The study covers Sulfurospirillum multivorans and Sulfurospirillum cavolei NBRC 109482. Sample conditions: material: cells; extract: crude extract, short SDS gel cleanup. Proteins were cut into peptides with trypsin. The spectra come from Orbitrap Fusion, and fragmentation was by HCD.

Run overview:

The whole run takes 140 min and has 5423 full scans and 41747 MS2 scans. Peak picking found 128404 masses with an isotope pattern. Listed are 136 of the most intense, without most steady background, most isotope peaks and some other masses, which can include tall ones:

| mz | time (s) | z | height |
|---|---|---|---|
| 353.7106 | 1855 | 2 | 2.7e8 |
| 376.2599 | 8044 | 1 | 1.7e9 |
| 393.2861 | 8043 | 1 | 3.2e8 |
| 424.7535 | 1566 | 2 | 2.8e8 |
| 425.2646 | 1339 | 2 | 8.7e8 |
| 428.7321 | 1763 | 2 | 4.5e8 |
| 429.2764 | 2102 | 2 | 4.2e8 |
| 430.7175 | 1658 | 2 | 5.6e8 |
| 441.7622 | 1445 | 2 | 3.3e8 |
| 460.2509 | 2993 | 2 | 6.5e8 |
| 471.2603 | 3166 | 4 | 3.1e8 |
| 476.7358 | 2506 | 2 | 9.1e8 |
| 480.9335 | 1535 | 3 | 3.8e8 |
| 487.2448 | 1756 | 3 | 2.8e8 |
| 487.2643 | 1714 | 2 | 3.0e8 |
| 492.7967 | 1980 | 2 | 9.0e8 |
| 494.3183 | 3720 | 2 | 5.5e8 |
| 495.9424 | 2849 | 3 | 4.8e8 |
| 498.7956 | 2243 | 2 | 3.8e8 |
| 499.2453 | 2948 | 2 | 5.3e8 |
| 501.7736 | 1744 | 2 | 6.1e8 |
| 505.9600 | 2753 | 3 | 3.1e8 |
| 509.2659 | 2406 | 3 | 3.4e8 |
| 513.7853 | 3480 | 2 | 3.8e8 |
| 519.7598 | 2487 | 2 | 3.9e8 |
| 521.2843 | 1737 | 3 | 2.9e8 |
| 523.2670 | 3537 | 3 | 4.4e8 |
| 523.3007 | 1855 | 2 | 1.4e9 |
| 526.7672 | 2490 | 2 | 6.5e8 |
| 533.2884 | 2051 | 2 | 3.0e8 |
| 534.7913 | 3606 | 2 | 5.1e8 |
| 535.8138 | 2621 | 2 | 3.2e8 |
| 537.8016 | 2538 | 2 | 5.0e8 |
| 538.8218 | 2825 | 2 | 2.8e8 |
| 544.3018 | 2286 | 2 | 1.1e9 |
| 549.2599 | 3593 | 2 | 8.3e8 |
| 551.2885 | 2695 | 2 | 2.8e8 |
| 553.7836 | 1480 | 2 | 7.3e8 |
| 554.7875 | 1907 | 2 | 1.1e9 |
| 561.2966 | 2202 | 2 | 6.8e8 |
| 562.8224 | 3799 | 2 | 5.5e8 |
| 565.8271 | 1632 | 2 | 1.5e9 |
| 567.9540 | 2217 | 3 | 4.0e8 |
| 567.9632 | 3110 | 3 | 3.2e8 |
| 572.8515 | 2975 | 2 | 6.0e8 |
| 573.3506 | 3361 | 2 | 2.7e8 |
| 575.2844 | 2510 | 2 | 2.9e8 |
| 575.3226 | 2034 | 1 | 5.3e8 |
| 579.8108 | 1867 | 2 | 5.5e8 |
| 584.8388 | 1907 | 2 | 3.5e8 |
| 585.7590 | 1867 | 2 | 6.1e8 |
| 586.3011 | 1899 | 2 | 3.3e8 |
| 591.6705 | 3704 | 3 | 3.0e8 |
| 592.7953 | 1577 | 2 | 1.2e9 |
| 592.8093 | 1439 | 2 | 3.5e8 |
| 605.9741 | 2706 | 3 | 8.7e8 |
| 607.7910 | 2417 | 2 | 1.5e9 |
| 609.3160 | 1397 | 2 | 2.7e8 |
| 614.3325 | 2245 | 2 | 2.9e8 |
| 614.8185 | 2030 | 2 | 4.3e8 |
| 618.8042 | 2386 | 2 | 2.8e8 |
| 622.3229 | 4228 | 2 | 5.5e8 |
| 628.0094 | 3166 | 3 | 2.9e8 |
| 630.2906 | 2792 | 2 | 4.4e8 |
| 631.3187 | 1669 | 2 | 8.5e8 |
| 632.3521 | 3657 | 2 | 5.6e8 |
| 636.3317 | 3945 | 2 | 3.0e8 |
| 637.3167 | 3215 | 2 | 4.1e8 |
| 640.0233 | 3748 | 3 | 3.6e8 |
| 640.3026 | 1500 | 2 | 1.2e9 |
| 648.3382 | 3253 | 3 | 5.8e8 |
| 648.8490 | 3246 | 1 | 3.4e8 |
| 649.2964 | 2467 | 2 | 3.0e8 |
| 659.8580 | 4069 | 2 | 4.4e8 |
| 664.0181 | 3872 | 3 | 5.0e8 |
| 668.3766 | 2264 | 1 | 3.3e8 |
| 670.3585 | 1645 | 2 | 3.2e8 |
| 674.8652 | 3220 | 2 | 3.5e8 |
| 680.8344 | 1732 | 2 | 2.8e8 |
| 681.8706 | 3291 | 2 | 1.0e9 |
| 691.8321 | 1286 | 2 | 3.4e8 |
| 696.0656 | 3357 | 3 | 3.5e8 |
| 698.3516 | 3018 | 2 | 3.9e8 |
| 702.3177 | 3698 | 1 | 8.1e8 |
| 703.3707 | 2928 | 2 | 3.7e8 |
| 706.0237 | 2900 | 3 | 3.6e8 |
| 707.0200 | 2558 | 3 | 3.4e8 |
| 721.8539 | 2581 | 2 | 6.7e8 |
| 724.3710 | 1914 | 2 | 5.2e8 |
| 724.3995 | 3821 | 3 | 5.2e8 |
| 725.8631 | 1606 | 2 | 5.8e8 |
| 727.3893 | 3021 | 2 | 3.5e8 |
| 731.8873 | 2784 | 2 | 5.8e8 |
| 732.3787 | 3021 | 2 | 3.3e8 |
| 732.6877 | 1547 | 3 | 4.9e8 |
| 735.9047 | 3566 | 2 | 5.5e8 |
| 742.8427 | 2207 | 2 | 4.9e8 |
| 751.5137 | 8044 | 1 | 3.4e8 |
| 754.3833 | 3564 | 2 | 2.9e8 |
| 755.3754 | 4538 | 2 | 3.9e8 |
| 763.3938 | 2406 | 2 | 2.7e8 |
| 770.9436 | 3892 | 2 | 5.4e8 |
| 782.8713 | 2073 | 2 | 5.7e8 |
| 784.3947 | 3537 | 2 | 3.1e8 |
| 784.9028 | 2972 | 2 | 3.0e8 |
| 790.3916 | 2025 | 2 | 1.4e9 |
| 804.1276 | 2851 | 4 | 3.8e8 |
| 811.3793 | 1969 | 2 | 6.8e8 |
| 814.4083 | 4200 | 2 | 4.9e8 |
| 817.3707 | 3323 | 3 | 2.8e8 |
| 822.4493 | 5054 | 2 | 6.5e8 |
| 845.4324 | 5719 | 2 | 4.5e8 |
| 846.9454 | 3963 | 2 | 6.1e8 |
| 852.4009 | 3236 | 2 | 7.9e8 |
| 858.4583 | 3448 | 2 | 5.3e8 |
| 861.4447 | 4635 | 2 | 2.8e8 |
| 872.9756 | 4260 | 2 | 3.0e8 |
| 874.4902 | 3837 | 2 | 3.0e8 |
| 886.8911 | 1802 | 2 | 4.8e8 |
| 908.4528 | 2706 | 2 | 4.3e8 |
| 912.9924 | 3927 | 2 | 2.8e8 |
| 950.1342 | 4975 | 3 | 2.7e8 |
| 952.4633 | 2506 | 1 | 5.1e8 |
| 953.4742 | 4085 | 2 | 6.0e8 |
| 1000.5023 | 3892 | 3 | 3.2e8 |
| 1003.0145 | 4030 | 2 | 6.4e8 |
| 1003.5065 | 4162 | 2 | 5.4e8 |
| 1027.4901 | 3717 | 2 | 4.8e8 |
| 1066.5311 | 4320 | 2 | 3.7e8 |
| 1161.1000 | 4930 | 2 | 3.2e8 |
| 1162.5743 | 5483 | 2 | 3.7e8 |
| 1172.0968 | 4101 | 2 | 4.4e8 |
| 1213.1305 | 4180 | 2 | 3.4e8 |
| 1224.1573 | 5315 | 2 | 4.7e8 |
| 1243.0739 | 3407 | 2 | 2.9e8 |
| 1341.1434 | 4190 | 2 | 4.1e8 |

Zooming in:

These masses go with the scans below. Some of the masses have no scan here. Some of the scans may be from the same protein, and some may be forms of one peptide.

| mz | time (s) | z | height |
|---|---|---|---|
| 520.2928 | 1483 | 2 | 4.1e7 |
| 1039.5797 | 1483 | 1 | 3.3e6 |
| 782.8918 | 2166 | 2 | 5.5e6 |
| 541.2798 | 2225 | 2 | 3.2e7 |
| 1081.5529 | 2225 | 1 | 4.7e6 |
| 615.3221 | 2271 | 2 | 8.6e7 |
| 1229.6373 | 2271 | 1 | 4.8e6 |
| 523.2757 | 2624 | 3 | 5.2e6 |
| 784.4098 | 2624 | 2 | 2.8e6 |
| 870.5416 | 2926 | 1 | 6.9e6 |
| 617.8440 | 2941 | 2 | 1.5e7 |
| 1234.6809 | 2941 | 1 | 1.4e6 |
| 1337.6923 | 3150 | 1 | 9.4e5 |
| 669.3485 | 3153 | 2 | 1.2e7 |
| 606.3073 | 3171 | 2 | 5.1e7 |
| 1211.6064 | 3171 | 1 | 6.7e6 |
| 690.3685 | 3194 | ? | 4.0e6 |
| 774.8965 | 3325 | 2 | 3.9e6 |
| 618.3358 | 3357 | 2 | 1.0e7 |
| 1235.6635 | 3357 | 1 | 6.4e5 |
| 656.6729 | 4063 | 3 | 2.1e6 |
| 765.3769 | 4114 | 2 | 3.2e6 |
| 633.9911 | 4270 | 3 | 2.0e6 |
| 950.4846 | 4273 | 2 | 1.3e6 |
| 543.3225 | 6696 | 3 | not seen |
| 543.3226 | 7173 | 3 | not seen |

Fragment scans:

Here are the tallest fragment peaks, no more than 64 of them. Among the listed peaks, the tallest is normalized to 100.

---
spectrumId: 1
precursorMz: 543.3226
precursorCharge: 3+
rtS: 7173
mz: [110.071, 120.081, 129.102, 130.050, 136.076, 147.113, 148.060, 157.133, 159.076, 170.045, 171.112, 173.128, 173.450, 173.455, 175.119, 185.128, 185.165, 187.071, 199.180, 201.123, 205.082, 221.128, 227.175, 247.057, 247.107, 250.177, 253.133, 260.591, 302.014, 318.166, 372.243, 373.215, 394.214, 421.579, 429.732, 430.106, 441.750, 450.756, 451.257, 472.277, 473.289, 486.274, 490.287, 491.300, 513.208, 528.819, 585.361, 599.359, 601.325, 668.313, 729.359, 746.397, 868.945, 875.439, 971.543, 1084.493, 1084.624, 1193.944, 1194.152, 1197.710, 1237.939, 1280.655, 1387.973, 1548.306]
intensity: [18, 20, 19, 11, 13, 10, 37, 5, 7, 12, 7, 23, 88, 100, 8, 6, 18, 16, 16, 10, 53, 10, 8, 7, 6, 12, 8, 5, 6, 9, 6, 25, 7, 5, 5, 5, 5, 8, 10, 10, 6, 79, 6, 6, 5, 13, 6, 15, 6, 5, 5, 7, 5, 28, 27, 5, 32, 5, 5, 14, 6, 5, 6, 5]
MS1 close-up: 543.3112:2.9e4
Sequence: LGHGIHATLALIILGE (near certain, 99%)
Protein: Large ribosomal subunit protein bL9 (rplI, A0AA86ALP1)
Marked peaks: [(148.060, "y1"), (205.082, "y2"), (318.166, "y3"), (171.112, "b2"), (394.214, "b8++"), (450.756, "b9++"), (971.543, "b10"), (486.274, "b10++"), (1084.624, "b11"), (1197.710, "b12"), (599.359, "b12++"), (130.050, "y1-H2O"), (187.071, "y2-H2O"), (441.750, "b9-H2O++"), (110.071, "immonium H")]

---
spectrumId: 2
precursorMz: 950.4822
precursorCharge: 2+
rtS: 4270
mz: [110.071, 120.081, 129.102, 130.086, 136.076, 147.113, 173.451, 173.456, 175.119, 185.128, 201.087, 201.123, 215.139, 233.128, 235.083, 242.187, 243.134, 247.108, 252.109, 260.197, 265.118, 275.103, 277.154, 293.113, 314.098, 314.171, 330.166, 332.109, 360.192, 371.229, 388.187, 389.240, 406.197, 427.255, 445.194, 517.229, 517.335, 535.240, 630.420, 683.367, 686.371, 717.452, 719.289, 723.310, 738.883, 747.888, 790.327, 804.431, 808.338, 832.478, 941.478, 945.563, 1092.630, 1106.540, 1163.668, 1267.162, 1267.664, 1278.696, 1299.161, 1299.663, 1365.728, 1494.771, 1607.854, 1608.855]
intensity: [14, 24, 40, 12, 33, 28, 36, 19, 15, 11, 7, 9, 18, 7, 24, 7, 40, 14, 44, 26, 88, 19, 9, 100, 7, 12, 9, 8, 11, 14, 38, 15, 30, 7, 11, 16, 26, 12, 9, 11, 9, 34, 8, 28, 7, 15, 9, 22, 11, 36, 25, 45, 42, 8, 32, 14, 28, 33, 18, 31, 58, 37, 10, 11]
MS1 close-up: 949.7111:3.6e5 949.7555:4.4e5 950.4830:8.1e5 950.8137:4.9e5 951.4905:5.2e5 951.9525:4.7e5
Sequence: EYLESDAFLDSLKELK (likely, 70%) / EYLESDAFLDSLKEIK (long shot, 25%)
The sequence fits with Ile and with Leu.
Protein: DUF218 domain-containing protein (SMUL_0123, A0AA86AIM9)
Marked peaks, assuming the first: [(147.113, "y1"), (260.197, "y2"), (389.240, "y3"), (517.335, "y4"), (630.420, "y5"), (717.452, "y6"), (832.478, "y7"), (945.563, "y8"), (1092.630, "y9"), (1163.668, "y10"), (1278.696, "y11"), (1365.728, "y12"), (683.367, "y12++"), (1494.771, "y13"), (747.888, "y13++"), (1607.854, "y14"), (804.431, "y14++"), (293.113, "b2"), (406.197, "b3"), (535.240, "b4"), (808.338, "b7"), (129.102, "y1-H2O"), (130.086, "y1-NH3"), (242.187, "y2-H2O"), (371.229, "y3-H2O"), (738.883, "y13-H2O++"), (275.103, "b2-H2O"), (388.187, "b3-H2O"), (517.229, "b4-H2O"), (719.289, "b6-H2O"), (790.327, "b7-H2O"), (265.118, "a2"), (941.478, "precursor-H2O++"), (201.123, "internal SL"), (215.139, "internal LE-CO"), (243.134, "internal LE"), (277.154, "internal YL"), (314.098, "internal ESD-H2O"), (330.166, "internal LES"), (332.109, "internal ESD"), (445.194, "internal LESD"), (120.081, "immonium F"), (136.076, "immonium Y"), (1608.855, "y14 M+1")]

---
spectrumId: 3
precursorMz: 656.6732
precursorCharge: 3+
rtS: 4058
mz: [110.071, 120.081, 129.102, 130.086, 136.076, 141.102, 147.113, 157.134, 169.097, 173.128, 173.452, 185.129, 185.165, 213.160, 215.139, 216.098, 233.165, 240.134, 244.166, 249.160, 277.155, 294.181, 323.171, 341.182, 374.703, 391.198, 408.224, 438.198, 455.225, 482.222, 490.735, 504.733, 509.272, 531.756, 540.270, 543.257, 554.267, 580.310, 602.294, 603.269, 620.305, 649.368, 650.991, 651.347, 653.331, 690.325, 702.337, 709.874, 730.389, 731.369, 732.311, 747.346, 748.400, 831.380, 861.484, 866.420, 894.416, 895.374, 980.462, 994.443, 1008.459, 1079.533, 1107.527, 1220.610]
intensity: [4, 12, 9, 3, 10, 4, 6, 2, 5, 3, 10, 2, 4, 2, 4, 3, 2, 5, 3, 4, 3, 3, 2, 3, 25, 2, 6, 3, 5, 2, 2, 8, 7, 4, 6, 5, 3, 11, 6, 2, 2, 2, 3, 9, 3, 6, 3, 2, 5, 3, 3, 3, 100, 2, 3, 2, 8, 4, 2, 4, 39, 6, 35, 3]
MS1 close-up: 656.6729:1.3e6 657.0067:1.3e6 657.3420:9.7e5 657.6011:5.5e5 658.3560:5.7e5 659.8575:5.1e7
Sequence: LYEHFGFNVIPAATNFK (near certain, 99%)
Protein: DUF218 domain-containing protein (SMUL_0123, A0AA86AIM9)
Marked peaks: [(147.113, "y1"), (294.181, "y2"), (408.224, "y3"), (509.272, "y4"), (580.310, "y5"), (651.347, "y6"), (748.400, "y7"), (374.703, "y7++"), (861.484, "y8"), (277.155, "b2"), (543.257, "b4"), (690.325, "b5"), (747.346, "b6"), (894.416, "b7"), (1008.459, "b8"), (504.733, "b8++"), (1107.527, "b9"), (554.267, "b9++"), (1220.610, "b10"), (129.102, "y1-H2O"), (130.086, "y1-NH3"), (391.198, "y3-NH3"), (730.389, "y7-H2O"), (731.369, "y7-NH3"), (602.294, "b10-NH3++"), (249.160, "a2"), (866.420, "a7"), (980.462, "a8"), (1079.533, "a9"), (650.991, "precursor-NH3+++"), (141.102, "internal PA-CO"), (169.097, "internal PA"), (185.165, "internal VI-CO"), (213.160, "internal VI"), (216.098, "internal TN"), (240.134, "internal PAA"), (341.182, "internal PAAT"), (455.225, "internal PAATN"), (110.071, "immonium H"), (120.081, "immonium F"), (136.076, "immonium Y")]

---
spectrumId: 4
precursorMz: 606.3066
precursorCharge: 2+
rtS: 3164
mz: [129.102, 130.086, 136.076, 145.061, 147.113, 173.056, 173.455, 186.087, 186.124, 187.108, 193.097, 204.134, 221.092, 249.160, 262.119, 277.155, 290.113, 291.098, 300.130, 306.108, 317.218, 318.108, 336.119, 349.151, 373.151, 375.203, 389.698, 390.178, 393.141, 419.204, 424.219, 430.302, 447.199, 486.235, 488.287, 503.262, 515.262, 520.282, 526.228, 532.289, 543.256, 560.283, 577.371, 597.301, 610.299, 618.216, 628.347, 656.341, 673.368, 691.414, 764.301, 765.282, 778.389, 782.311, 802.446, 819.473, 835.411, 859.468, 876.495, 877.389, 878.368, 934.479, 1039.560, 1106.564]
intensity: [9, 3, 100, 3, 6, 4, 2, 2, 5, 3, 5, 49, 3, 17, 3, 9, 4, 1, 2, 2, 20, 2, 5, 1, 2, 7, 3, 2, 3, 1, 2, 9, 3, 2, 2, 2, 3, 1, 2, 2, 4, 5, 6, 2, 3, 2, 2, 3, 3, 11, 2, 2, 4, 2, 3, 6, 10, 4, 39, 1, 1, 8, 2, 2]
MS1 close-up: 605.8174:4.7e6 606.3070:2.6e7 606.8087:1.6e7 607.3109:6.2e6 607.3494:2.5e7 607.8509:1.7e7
Sequence: DGYGQNFLIGK (near certain, 99%)
Protein: Large ribosomal subunit protein bL9 (rplI, A0AA86ALP1)
Marked peaks: [(147.113, "y1"), (204.134, "y2"), (317.218, "y3"), (430.302, "y4"), (577.371, "y5"), (691.414, "y6"), (819.473, "y7"), (876.495, "y8"), (1039.560, "y9"), (520.282, "y9++"), (173.056, "b2"), (336.119, "b3"), (393.141, "b4"), (782.311, "b7"), (129.102, "y1-H2O"), (130.086, "y1-NH3"), (186.124, "y2-H2O"), (187.108, "y2-NH3"), (802.446, "y7-NH3"), (859.468, "y8-NH3"), (318.108, "b3-H2O"), (618.216, "b6-NH3"), (764.301, "b7-H2O"), (765.282, "b7-NH3"), (877.389, "b8-H2O"), (878.368, "b8-NH3"), (145.061, "a2"), (597.301, "precursor-H2O++"), (186.087, "internal GQ"), (193.097, "internal GY-CO"), (221.092, "internal GY"), (262.119, "internal NF"), (300.130, "internal GQN"), (349.151, "internal YGQ"), (375.203, "internal NFL"), (390.178, "internal QNF"), (447.199, "internal GQNF"), (488.287, "internal NFLI"), (503.262, "internal QNFL"), (136.076, "immonium Y")]

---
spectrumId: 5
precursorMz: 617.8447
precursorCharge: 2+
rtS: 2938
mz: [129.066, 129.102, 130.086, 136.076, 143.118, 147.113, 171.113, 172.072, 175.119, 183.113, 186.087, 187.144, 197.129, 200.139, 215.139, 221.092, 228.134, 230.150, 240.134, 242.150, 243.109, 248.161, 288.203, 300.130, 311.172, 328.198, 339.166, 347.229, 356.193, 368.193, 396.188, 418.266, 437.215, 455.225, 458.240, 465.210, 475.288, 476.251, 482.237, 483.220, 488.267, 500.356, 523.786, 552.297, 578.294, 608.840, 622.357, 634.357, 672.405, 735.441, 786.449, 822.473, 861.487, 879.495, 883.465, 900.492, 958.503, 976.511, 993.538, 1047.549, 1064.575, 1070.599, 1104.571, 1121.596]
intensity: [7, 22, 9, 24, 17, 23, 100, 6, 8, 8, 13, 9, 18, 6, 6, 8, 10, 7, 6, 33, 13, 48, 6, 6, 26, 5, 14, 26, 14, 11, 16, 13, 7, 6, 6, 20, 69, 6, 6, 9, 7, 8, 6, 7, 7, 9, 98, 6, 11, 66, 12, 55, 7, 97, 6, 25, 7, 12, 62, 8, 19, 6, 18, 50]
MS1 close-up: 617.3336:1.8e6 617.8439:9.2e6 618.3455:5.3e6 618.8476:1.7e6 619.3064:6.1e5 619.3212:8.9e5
Sequence: LGANGSLFGAVTK (near certain, 99%)
Protein: Large ribosomal subunit protein bL9 (rplI, A0AA86ALP1)
Marked peaks: [(147.113, "y1"), (248.161, "y2"), (347.229, "y3"), (418.266, "y4"), (475.288, "y5"), (622.357, "y6"), (735.441, "y7"), (822.473, "y8"), (879.495, "y9"), (993.538, "y10"), (1064.575, "y11"), (1121.596, "y12"), (171.113, "b2"), (242.150, "b3"), (356.193, "b4"), (129.102, "y1-H2O"), (130.086, "y1-NH3"), (230.150, "y2-H2O"), (861.487, "y9-H2O"), (976.511, "y10-NH3"), (488.267, "y10-H2O++"), (1047.549, "y11-NH3"), (523.786, "y11-H2O++"), (1104.571, "y12-NH3"), (552.297, "y12-H2O++"), (339.166, "b4-NH3"), (396.188, "b5-NH3"), (482.237, "b6-H2O"), (483.220, "b6-NH3"), (143.118, "a2"), (328.198, "a4"), (608.840, "precursor-H2O++"), (129.066, "internal GA"), (172.072, "internal NG"), (186.087, "internal AN"), (228.134, "internal GAV"), (243.109, "internal GAN"), (300.130, "internal GANG")]

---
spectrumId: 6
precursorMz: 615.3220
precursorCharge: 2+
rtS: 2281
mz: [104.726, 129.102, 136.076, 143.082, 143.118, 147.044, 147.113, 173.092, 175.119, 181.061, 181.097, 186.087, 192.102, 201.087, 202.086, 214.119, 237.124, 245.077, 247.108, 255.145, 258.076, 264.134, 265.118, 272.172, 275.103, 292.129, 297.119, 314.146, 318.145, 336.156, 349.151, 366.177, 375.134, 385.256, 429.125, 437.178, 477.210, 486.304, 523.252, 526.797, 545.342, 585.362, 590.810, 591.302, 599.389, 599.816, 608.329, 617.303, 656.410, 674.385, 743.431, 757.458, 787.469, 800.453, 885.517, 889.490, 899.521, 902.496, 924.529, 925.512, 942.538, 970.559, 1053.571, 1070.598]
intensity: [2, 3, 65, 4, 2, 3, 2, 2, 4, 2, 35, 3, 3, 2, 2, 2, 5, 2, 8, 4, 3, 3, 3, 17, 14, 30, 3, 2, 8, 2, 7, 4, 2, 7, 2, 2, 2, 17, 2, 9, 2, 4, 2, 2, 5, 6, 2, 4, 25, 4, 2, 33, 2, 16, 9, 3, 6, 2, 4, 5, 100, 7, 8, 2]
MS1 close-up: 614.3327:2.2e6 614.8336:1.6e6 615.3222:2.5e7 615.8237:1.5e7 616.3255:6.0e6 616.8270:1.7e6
Sequence: AAAEAEEIANLK (very likely, 85%)
Protein: Large ribosomal subunit protein bL9 (rplI, A0AA86ALP1)
Marked peaks: [(147.113, "y1"), (143.082, "b2"), (214.119, "b3"), (129.102, "y1-H2O")]

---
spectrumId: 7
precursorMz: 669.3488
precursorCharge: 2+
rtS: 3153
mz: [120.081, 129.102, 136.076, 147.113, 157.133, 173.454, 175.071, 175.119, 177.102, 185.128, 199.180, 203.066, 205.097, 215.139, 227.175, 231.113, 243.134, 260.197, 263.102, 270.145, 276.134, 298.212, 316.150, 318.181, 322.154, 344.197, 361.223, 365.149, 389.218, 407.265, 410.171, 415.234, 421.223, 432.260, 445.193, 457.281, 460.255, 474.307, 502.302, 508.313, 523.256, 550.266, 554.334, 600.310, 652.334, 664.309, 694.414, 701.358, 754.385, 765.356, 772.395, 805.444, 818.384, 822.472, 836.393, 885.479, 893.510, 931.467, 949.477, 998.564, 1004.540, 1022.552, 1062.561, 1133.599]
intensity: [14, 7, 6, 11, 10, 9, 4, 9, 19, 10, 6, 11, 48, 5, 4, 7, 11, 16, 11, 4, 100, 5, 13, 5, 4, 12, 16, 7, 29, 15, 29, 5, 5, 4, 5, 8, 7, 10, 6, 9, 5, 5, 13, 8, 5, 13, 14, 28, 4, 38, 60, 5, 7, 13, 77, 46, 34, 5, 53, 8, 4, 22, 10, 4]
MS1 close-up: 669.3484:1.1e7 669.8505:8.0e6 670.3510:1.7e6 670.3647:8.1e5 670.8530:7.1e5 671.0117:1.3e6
Sequence: GFALLATNEVM[+15.9949]R (near certain, 99%)
Protein: Large ribosomal subunit protein bL9 (rplI, A0AA86ALP1)
Marked peaks: [(175.119, "y1"), (322.154, "y2"), (421.223, "y3"), (550.266, "y4"), (664.309, "y5"), (765.356, "y6"), (836.393, "y7"), (949.477, "y8"), (1062.561, "y9"), (1133.599, "y10"), (205.097, "b2"), (276.134, "b3"), (389.218, "b4"), (502.302, "b5"), (600.310, "y5-CH4SO"), (701.358, "y6-CH4SO"), (772.395, "y7-CH4SO"), (818.384, "y7-H2O"), (885.479, "y8-CH4SO"), (931.467, "y8-H2O"), (998.564, "y9-CH4SO"), (177.102, "a2"), (361.223, "a4"), (474.307, "a5"), (157.133, "internal AL-CO"), (185.128, "internal AL"), (199.180, "internal LL-CO"), (227.175, "internal LL"), (298.212, "internal ALL"), (120.081, "immonium F")]

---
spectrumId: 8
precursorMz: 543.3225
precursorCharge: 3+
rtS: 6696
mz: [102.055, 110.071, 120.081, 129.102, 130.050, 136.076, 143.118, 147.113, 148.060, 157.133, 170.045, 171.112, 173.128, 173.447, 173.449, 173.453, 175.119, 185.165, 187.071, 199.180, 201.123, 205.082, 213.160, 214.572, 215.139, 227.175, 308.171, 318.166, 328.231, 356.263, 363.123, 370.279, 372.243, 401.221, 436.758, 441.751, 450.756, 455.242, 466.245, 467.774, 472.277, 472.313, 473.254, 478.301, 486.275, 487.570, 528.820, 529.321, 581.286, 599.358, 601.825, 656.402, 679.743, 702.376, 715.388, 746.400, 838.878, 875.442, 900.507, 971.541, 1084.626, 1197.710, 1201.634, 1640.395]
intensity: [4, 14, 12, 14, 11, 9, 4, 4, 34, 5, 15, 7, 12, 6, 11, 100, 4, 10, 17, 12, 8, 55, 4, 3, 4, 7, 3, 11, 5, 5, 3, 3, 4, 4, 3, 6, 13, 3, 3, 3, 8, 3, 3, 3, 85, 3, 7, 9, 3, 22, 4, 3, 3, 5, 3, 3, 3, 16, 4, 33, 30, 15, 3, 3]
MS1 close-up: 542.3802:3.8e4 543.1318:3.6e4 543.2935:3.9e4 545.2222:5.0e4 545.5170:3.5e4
The same precursor as scan 1, but 8 min earlier. The peaks in common include that scan's b10, b10++, b11, b12, b12++, y1, y2 and y3.
Sequence: LGHGIHATLALIILGE (near certain, 99%)
Protein: Large ribosomal subunit protein bL9 (rplI, A0AA86ALP1)
Marked peaks: [(148.060, "y1"), (205.082, "y2"), (318.166, "y3"), (171.112, "b2"), (308.171, "b3"), (900.507, "b9"), (450.756, "b9++"), (971.541, "b10"), (486.275, "b10++"), (1084.626, "b11"), (1197.710, "b12"), (599.358, "b12++"), (130.050, "y1-H2O"), (187.071, "y2-H2O"), (441.751, "b9-H2O++"), (143.118, "a2"), (199.180, "internal LI-CO"), (215.139, "internal TL"), (227.175, "internal LI"), (102.055, "immonium E"), (110.071, "immonium H")]

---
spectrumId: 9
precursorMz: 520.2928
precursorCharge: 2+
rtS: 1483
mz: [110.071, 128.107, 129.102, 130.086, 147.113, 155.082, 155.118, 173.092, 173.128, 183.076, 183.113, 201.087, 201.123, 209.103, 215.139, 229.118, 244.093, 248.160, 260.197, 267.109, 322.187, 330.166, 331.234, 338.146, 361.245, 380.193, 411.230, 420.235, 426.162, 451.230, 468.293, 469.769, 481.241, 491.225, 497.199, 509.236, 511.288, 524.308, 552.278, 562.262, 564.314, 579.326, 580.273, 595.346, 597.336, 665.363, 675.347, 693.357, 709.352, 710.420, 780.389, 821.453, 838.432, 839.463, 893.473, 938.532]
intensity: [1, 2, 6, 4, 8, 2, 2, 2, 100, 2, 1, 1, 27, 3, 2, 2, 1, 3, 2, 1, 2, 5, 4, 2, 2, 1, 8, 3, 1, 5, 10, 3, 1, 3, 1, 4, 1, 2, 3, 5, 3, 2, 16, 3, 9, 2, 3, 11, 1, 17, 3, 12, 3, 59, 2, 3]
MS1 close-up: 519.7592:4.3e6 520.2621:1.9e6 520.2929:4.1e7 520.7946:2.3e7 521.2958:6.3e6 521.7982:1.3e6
Sequence: TVELEHAIK (near certain, 99%)
Protein: Large ribosomal subunit protein bL9 (rplI, A0AA86ALP1)
Marked peaks: [(147.113, "y1"), (260.197, "y2"), (331.234, "y3"), (468.293, "y4"), (597.336, "y5"), (710.420, "y6"), (839.463, "y7"), (420.235, "y7++"), (938.532, "y8"), (469.769, "y8++"), (201.123, "b2"), (330.166, "b3"), (709.352, "b6"), (780.389, "b7"), (893.473, "b8"), (129.102, "y1-H2O"), (130.086, "y1-NH3"), (579.326, "y5-H2O"), (821.453, "y7-H2O"), (411.230, "y7-H2O++"), (183.113, "b2-H2O"), (173.128, "a2"), (511.288, "precursor-H2O++"), (209.103, "internal HA"), (229.118, "internal VE"), (267.109, "internal EH"), (322.187, "internal HAI"), (338.146, "internal EHA"), (380.193, "internal LEH"), (451.230, "internal LEHA"), (509.236, "internal ELEH"), (110.071, "immonium H")]
Looks chimeric with: EAGGEAYLTK (2+), giving b2 201.087, y2 248.160, y3 361.245, y4 524.308, y5 595.346, y8 838.432

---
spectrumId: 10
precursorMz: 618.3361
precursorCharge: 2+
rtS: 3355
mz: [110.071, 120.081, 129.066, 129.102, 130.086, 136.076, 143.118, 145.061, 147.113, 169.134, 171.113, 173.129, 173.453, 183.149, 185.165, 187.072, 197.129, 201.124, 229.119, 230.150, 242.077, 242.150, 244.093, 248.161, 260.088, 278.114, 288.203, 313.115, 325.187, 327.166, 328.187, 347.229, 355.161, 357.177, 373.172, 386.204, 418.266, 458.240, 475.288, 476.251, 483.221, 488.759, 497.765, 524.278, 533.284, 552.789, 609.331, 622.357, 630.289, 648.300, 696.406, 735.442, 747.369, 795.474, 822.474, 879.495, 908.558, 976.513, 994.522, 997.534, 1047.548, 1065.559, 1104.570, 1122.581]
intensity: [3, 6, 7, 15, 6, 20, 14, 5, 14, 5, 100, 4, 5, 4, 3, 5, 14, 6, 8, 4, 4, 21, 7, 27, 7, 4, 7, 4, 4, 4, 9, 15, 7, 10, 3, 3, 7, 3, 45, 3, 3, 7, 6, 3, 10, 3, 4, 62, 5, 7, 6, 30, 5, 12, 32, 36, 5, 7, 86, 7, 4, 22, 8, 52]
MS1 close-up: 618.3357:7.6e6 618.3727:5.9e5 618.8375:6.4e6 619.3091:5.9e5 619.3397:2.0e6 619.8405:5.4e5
Compared with scan 5, this peptide measures about 0.98 Da heavier. Shared peaks include that scan's y2, y3, y4, y5, y6, y7, y8 and y9. Shifted by that mass: scan 5's b4 to 357.177, y10 to 994.522, y11 to 1065.559, y12 to 1122.581.
Sequence: LGAN[+0.9840]GSLFGAVTK (near certain, 99%)
Protein: Large ribosomal subunit protein bL9 (rplI, A0AA86ALP1)
Marked peaks: [(147.113, "y1"), (248.161, "y2"), (347.229, "y3"), (418.266, "y4"), (475.288, "y5"), (622.357, "y6"), (735.442, "y7"), (822.474, "y8"), (879.495, "y9"), (994.522, "y10"), (497.765, "y10++"), (1065.559, "y11"), (533.284, "y11++"), (1122.581, "y12"), (171.113, "b2"), (242.150, "b3"), (357.177, "b4"), (129.102, "y1-H2O"), (130.086, "y1-NH3"), (230.150, "y2-H2O"), (976.513, "y10-H2O"), (488.759, "y10-H2O++"), (1047.548, "y11-H2O"), (524.278, "y11-H2O++"), (1104.570, "y12-H2O"), (552.789, "y12-H2O++"), (483.221, "b6-H2O"), (143.118, "a2"), (609.331, "precursor-H2O++"), (129.066, "internal GA"), (145.061, "internal GS"), (173.129, "internal SL-CO"), (187.072, "internal AN[+0.9840]"), (201.124, "internal SL"), (242.077, "internal N[+0.9840]GS-H2O"), (244.093, "internal GAN[+0.9840]"), (260.088, "internal N[+0.9840]GS"), (373.172, "internal N[+0.9840]GSL"), (120.081, "immonium F")]

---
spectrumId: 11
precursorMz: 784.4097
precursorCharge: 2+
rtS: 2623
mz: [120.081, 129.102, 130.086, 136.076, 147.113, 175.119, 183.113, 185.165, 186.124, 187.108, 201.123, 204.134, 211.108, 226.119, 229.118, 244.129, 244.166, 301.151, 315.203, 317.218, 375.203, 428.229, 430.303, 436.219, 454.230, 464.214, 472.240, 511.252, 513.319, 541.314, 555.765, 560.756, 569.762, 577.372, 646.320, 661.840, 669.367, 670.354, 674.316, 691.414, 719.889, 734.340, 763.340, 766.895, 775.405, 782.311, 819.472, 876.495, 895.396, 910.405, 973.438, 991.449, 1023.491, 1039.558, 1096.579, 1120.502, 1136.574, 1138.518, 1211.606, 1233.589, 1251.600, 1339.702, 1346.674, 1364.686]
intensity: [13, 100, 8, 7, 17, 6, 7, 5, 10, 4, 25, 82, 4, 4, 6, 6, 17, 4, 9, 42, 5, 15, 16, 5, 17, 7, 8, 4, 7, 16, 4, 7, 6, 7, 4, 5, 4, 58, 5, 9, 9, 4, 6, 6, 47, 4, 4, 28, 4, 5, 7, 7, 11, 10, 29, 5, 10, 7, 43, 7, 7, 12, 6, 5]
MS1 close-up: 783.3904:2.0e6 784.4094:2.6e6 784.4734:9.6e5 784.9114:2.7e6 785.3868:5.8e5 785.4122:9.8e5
Against scan 4, this peptide measures about 356.21 Da heavier. Shared peaks include that scan's y2, y3, y4, y5, y6, y7, y8 and y9. Moved by the same mass: that scan's b7 to 1138.518 (b10 here).
Sequence: EVKDGYGQNFLIGK (near certain, 99%)
Protein: Large ribosomal subunit protein bL9 (rplI, A0AA86ALP1)
Marked peaks: [(147.113, "y1"), (204.134, "y2"), (317.218, "y3"), (430.303, "y4"), (577.372, "y5"), (691.414, "y6"), (819.472, "y7"), (876.495, "y8"), (1039.558, "y9"), (1096.579, "y10"), (1211.606, "y11"), (1339.702, "y12"), (670.354, "y12++"), (719.889, "y13++"), (229.118, "b2"), (472.240, "b4"), (991.449, "b9"), (1138.518, "b10"), (569.762, "b10++"), (1251.600, "b11"), (1364.686, "b12"), (129.102, "y1-H2O"), (130.086, "y1-NH3"), (186.124, "y2-H2O"), (187.108, "y2-NH3"), (661.840, "y12-NH3++"), (211.108, "b2-H2O"), (454.230, "b4-H2O"), (511.252, "b5-H2O"), (674.316, "b6-H2O"), (973.438, "b9-H2O"), (1120.502, "b10-H2O"), (560.756, "b10-H2O++"), (1233.589, "b11-H2O"), (1346.674, "b12-H2O"), (201.123, "a2"), (775.405, "precursor-H2O++"), (244.129, "internal KD"), (301.151, "internal KDG"), (375.203, "internal NFL"), (464.214, "internal KDGY"), (120.081, "immonium F"), (136.076, "immonium Y")]

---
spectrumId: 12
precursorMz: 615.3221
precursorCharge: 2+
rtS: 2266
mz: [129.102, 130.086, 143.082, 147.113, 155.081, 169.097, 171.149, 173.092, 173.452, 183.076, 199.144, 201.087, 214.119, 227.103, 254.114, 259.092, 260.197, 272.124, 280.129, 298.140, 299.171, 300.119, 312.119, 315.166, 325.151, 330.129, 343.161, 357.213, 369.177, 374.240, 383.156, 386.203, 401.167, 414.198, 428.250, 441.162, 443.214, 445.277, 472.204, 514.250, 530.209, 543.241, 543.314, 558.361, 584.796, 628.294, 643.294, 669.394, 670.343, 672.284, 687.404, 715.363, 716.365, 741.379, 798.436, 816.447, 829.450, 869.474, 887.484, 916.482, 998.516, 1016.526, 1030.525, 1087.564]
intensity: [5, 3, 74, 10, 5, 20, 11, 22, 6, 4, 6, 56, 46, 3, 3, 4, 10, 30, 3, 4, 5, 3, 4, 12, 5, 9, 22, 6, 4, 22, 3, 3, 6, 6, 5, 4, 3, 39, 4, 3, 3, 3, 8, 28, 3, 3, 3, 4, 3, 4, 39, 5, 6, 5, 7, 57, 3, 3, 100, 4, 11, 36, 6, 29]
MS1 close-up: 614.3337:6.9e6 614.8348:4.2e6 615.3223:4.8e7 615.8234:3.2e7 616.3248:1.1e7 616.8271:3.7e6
The same precursor as scan 6 and at about the same time. Shared peaks include that scan's b2, b3 and y1.
Sequence: AAAEAEEIANLK (near certain, 99%)
Protein: Large ribosomal subunit protein bL9 (rplI, A0AA86ALP1)
Marked peaks: [(147.113, "y1"), (260.197, "y2"), (374.240, "y3"), (445.277, "y4"), (558.361, "y5"), (687.404, "y6"), (816.447, "y7"), (887.484, "y8"), (1016.526, "y9"), (1087.564, "y10"), (143.082, "b2"), (214.119, "b3"), (343.161, "b4"), (414.198, "b5"), (543.241, "b6"), (672.284, "b7"), (129.102, "y1-H2O"), (130.086, "y1-NH3"), (357.213, "y3-NH3"), (428.250, "y4-NH3"), (669.394, "y6-H2O"), (798.436, "y7-H2O"), (869.474, "y8-H2O"), (998.516, "y9-H2O"), (325.151, "b4-H2O"), (315.166, "a4"), (386.203, "a5"), (173.092, "internal AE-CO"), (183.076, "internal AE-H2O"), (201.087, "internal AE"), (254.114, "internal AAE-H2O"), (259.092, "internal EE"), (272.124, "internal AAE"), (299.171, "internal IAN"), (312.119, "internal EAE-H2O"), (330.129, "internal EAE"), (401.167, "internal AEAE"), (443.214, "internal AEEI")]

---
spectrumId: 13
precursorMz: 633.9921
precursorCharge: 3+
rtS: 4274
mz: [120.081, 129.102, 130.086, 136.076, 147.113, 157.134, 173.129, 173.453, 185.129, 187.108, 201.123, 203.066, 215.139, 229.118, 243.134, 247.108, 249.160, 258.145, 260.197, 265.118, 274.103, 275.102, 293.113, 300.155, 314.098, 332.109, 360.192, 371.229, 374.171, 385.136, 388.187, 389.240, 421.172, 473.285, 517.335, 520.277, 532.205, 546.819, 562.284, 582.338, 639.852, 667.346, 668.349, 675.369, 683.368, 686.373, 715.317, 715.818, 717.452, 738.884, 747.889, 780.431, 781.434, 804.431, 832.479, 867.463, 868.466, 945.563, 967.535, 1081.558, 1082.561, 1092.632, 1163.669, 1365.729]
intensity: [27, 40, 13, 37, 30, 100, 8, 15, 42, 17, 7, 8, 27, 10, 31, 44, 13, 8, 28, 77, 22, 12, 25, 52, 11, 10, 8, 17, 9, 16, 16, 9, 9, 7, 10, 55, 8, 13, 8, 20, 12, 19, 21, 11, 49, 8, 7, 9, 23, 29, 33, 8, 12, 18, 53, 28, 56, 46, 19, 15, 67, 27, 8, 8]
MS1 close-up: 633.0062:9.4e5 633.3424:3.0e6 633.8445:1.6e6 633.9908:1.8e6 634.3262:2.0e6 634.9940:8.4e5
Sequence: EYLESDAFLDSLKELK (likely, 70%) / EYLESDAFLDSLKEIK (long shot, 25%)
The sequence fits with Ile and with Leu.
Protein: DUF218 domain-containing protein (SMUL_0123, A0AA86AIM9)
Marked peaks, assuming the first: [(147.113, "y1"), (260.197, "y2"), (389.240, "y3"), (517.335, "y4"), (717.452, "y6"), (832.479, "y7"), (945.563, "y8"), (473.285, "y8++"), (1092.632, "y9"), (546.819, "y9++"), (1163.669, "y10"), (582.338, "y10++"), (639.852, "y11++"), (1365.729, "y12"), (683.368, "y12++"), (747.889, "y13++"), (804.431, "y14++"), (293.113, "b2"), (129.102, "y1-H2O"), (130.086, "y1-NH3"), (371.229, "y3-H2O"), (738.884, "y13-H2O++"), (275.102, "b2-H2O"), (388.187, "b3-H2O"), (265.118, "a2"), (173.129, "internal SL-CO"), (201.123, "internal SL"), (203.066, "internal SD"), (215.139, "internal LE-CO"), (229.118, "internal LD"), (243.134, "internal LE"), (258.145, "internal KE"), (274.103, "internal SDA"), (314.098, "internal ESD-H2O"), (332.109, "internal ESD"), (421.172, "internal SDAF"), (120.081, "immonium F"), (136.076, "immonium Y")]

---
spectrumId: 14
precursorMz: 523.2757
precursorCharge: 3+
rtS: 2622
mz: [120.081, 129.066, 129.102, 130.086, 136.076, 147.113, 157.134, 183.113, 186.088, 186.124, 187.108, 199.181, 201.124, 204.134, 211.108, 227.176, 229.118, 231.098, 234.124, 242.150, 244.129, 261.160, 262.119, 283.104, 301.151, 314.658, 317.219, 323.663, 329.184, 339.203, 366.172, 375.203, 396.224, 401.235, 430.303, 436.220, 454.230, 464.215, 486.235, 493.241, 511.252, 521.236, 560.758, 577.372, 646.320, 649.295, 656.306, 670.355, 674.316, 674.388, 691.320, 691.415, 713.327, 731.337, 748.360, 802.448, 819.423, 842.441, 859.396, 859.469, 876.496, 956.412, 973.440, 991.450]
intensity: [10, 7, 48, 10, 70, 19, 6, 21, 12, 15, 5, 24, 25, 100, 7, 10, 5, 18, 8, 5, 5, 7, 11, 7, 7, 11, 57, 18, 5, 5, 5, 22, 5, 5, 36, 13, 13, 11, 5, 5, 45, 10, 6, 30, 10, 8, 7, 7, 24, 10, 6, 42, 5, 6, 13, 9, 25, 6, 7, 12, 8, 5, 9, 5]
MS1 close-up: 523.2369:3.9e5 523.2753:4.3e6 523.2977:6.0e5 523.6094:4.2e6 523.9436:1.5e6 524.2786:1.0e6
Same neutral mass as scan 11, at another charge and at about the same time. Recurring here: scan 11's y1, y2, y3, y4, y5, y6, y8 and y12++.
Sequence: EVKDGYGQNFLIGK (near certain, 99%)
Protein: Large ribosomal subunit protein bL9 (rplI, A0AA86ALP1)
Marked peaks: [(147.113, "y1"), (204.134, "y2"), (317.219, "y3"), (430.303, "y4"), (577.372, "y5"), (691.415, "y6"), (876.496, "y8"), (670.355, "y12++"), (229.118, "b2"), (991.450, "b9"), (129.102, "y1-H2O"), (130.086, "y1-NH3"), (186.124, "y2-H2O"), (187.108, "y2-NH3"), (674.388, "y6-NH3"), (802.448, "y7-NH3"), (859.469, "y8-NH3"), (211.108, "b2-H2O"), (339.203, "b3-H2O"), (454.230, "b4-H2O"), (511.252, "b5-H2O"), (674.316, "b6-H2O"), (731.337, "b7-H2O"), (366.172, "b7-H2O++"), (859.396, "b8-H2O"), (973.440, "b9-H2O"), (560.758, "b10-H2O++"), (201.124, "a2"), (186.088, "internal GQ"), (199.181, "internal LI-CO"), (227.176, "internal LI"), (234.124, "internal NF-CO"), (244.129, "internal KD"), (261.160, "internal FL"), (262.119, "internal NF"), (301.151, "internal KDG"), (375.203, "internal NFL"), (464.215, "internal KDGY"), (120.081, "immonium F"), (136.076, "immonium Y")]

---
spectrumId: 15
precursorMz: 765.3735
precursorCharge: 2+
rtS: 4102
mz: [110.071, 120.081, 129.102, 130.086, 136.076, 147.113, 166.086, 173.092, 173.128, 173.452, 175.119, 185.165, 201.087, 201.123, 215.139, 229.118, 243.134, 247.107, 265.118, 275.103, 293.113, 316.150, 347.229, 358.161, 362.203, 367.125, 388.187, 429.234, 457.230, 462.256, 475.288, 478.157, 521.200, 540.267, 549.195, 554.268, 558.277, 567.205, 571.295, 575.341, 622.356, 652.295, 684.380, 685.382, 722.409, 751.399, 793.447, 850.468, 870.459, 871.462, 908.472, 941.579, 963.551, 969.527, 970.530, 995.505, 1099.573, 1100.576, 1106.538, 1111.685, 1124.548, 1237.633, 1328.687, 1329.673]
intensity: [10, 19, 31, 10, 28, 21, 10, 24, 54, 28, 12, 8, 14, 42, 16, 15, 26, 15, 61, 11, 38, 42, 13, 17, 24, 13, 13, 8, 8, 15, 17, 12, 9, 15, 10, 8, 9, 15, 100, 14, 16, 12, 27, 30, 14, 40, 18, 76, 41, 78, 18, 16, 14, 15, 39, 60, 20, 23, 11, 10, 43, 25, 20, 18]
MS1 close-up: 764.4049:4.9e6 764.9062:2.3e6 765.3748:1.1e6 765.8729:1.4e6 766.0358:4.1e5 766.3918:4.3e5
Sequence: EYLESDAFLDSLK (near certain, 99%)
Protein: DUF218 domain-containing protein (SMUL_0123, A0AA86AIM9)
Marked peaks: [(147.113, "y1"), (347.229, "y3"), (462.256, "y4"), (575.341, "y5"), (722.409, "y6"), (793.447, "y7"), (908.472, "y8"), (995.505, "y9"), (1124.548, "y10"), (1237.633, "y11"), (293.113, "b2"), (129.102, "y1-H2O"), (130.086, "y1-NH3"), (1106.538, "y10-H2O"), (554.268, "y10-NH3++"), (275.103, "b2-H2O"), (388.187, "b3-H2O"), (265.118, "a2"), (120.081, "immonium F"), (136.076, "immonium Y")]
Looks chimeric with: TVDLEVWLPGQNR (2+), giving y1 175.119, b2 201.123, b3 316.150, b4 429.234, b5 558.277, y5 571.295, y6 684.380, y7 870.459, y8 969.527

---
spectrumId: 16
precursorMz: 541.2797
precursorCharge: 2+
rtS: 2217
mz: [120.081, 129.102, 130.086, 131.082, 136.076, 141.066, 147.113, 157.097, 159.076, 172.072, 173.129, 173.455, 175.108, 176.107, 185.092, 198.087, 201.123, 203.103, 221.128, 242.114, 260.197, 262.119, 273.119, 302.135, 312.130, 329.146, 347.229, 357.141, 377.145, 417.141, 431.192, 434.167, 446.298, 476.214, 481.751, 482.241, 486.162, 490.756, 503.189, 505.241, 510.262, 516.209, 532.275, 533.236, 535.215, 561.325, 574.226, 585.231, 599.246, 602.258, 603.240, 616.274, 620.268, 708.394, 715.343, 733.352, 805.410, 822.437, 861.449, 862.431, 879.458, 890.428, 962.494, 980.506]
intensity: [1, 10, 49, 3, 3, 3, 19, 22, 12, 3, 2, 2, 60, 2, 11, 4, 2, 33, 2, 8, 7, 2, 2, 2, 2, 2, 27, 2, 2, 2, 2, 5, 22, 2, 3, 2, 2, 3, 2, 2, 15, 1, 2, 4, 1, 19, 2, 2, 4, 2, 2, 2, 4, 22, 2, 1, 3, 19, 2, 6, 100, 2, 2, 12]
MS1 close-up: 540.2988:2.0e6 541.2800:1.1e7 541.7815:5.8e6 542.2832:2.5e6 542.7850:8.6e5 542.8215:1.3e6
Sequence: TTGNFDVSIK (near certain, 99%)
Protein: Large ribosomal subunit protein bL9 (rplI, A0AA86ALP1)
Marked peaks: [(147.113, "y1"), (260.197, "y2"), (347.229, "y3"), (446.298, "y4"), (561.325, "y5"), (708.394, "y6"), (822.437, "y7"), (879.458, "y8"), (980.506, "y9"), (490.756, "y9++"), (203.103, "b2"), (129.102, "y1-H2O"), (130.086, "y1-NH3"), (805.410, "y7-NH3"), (861.449, "y8-H2O"), (862.431, "y8-NH3"), (962.494, "y9-H2O"), (481.751, "y9-H2O++"), (482.241, "y9-NH3++"), (185.092, "b2-H2O"), (242.114, "b3-H2O"), (357.141, "b4-NH3"), (175.108, "a2"), (532.275, "precursor-H2O++"), (131.082, "internal TG-CO"), (141.066, "internal TG-H2O"), (159.076, "internal TG"), (172.072, "internal GN"), (173.129, "internal SI-CO"), (201.123, "internal SI"), (262.119, "internal NF"), (273.119, "internal TGN"), (302.135, "internal DVS"), (377.145, "internal NFD"), (434.167, "internal GNFD"), (476.214, "internal NFDV"), (120.081, "immonium F")]

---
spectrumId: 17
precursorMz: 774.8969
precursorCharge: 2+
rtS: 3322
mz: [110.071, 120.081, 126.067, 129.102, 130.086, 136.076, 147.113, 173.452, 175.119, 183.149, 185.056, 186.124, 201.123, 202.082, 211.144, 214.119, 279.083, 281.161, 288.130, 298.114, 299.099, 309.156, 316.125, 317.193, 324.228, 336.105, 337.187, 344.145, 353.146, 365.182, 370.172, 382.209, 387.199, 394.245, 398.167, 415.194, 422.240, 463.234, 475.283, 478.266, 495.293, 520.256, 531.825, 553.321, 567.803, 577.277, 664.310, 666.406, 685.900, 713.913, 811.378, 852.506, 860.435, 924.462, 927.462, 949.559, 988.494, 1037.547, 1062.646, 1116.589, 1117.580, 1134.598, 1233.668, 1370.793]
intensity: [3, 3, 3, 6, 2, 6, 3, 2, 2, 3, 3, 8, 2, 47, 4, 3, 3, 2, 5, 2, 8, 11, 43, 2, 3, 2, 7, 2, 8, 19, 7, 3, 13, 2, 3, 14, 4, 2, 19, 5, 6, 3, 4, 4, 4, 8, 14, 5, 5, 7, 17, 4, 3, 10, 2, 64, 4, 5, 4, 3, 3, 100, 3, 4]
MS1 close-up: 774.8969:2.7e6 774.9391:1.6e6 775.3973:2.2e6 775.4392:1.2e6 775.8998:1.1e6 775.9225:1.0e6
Sequence: SNNVPLLFSGGGMQK (near certain, 99%)
Protein: DUF218 domain-containing protein (SMUL_0123, A0AA86AIM9)
Marked peaks: [(147.113, "y1"), (463.234, "y4"), (520.256, "y5"), (577.277, "y6"), (664.310, "y7"), (811.378, "y8"), (924.462, "y9"), (1037.547, "y10"), (1134.598, "y11"), (567.803, "y11++"), (1233.668, "y12"), (202.082, "b2"), (316.125, "b3"), (415.194, "b4"), (129.102, "y1-H2O"), (130.086, "y1-NH3"), (1116.589, "y11-H2O"), (1117.580, "y11-NH3"), (185.056, "b2-NH3"), (298.114, "b3-H2O"), (299.099, "b3-NH3"), (398.167, "b4-NH3"), (288.130, "a3"), (387.199, "a4"), (183.149, "internal PL-CO"), (186.124, "internal NV-CO"), (211.144, "internal PL"), (214.119, "internal NV"), (324.228, "internal PLL"), (120.081, "immonium F")]

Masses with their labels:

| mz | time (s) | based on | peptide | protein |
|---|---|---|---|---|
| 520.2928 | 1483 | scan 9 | TVELEHAIK | rplI |
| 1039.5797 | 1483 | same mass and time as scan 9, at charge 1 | TVELEHAIK | rplI |
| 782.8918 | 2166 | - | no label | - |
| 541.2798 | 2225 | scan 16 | TTGNFDVSIK | rplI |
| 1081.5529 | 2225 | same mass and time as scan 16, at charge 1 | TTGNFDVSIK | rplI |
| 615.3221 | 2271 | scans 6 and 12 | AAAEAEEIANLK | rplI |
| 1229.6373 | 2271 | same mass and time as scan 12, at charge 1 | AAAEAEEIANLK | rplI |
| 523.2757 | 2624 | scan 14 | EVKDGYGQNFLIGK | rplI |
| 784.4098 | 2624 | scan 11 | EVKDGYGQNFLIGK | rplI |
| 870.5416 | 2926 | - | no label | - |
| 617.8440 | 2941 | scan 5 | LGANGSLFGAVTK | rplI |
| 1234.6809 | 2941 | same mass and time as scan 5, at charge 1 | LGANGSLFGAVTK | rplI |
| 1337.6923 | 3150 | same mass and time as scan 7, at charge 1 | GFALLATNEVM[+15.9949]R | rplI |
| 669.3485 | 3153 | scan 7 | GFALLATNEVM[+15.9949]R | rplI |
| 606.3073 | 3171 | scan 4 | DGYGQNFLIGK | rplI |
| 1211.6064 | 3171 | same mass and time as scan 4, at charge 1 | DGYGQNFLIGK | rplI |
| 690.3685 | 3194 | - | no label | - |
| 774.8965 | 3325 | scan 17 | SNNVPLLFSGGGMQK | DUF218 domain-containing protein (A0AA86AIM9) |
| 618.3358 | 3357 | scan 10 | LGAN[+0.9840]GSLFGAVTK | rplI |
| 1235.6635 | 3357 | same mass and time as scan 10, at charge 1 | LGAN[+0.9840]GSLFGAVTK | rplI |
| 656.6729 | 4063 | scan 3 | LYEHFGFNVIPAATNFK | DUF218 domain-containing protein (A0AA86AIM9) |
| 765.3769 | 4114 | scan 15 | EYLESDAFLDSLK | DUF218 domain-containing protein (A0AA86AIM9) |
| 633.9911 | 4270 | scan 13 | EYLESDAFLDSLKELK (I or L uncertain) | DUF218 domain-containing protein (A0AA86AIM9) |
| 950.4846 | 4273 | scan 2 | EYLESDAFLDSLKELK (I or L uncertain) | DUF218 domain-containing protein (A0AA86AIM9) |
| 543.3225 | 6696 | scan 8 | LGHGIHATLALIILGE | rplI |
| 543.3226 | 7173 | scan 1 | LGHGIHATLALIILGE | rplI |

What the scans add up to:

- Scans 1, 4, 5, 6, 7, 8, 9, 10, 11, 12, 14 and 16: 8 peptides of Large ribosomal subunit protein bL9 (rplI, A0AA86ALP1). These scans cover residues 20-45, 55-66, 83-95 and 114-148 of its 148 residues.
- Scans 2, 3, 13, 15 and 17: 4 peptides of DUF218 domain-containing protein (SMUL_0123, A0AA86AIM9). These scans cover residues 111-141 and 206-222 of its 261 residues.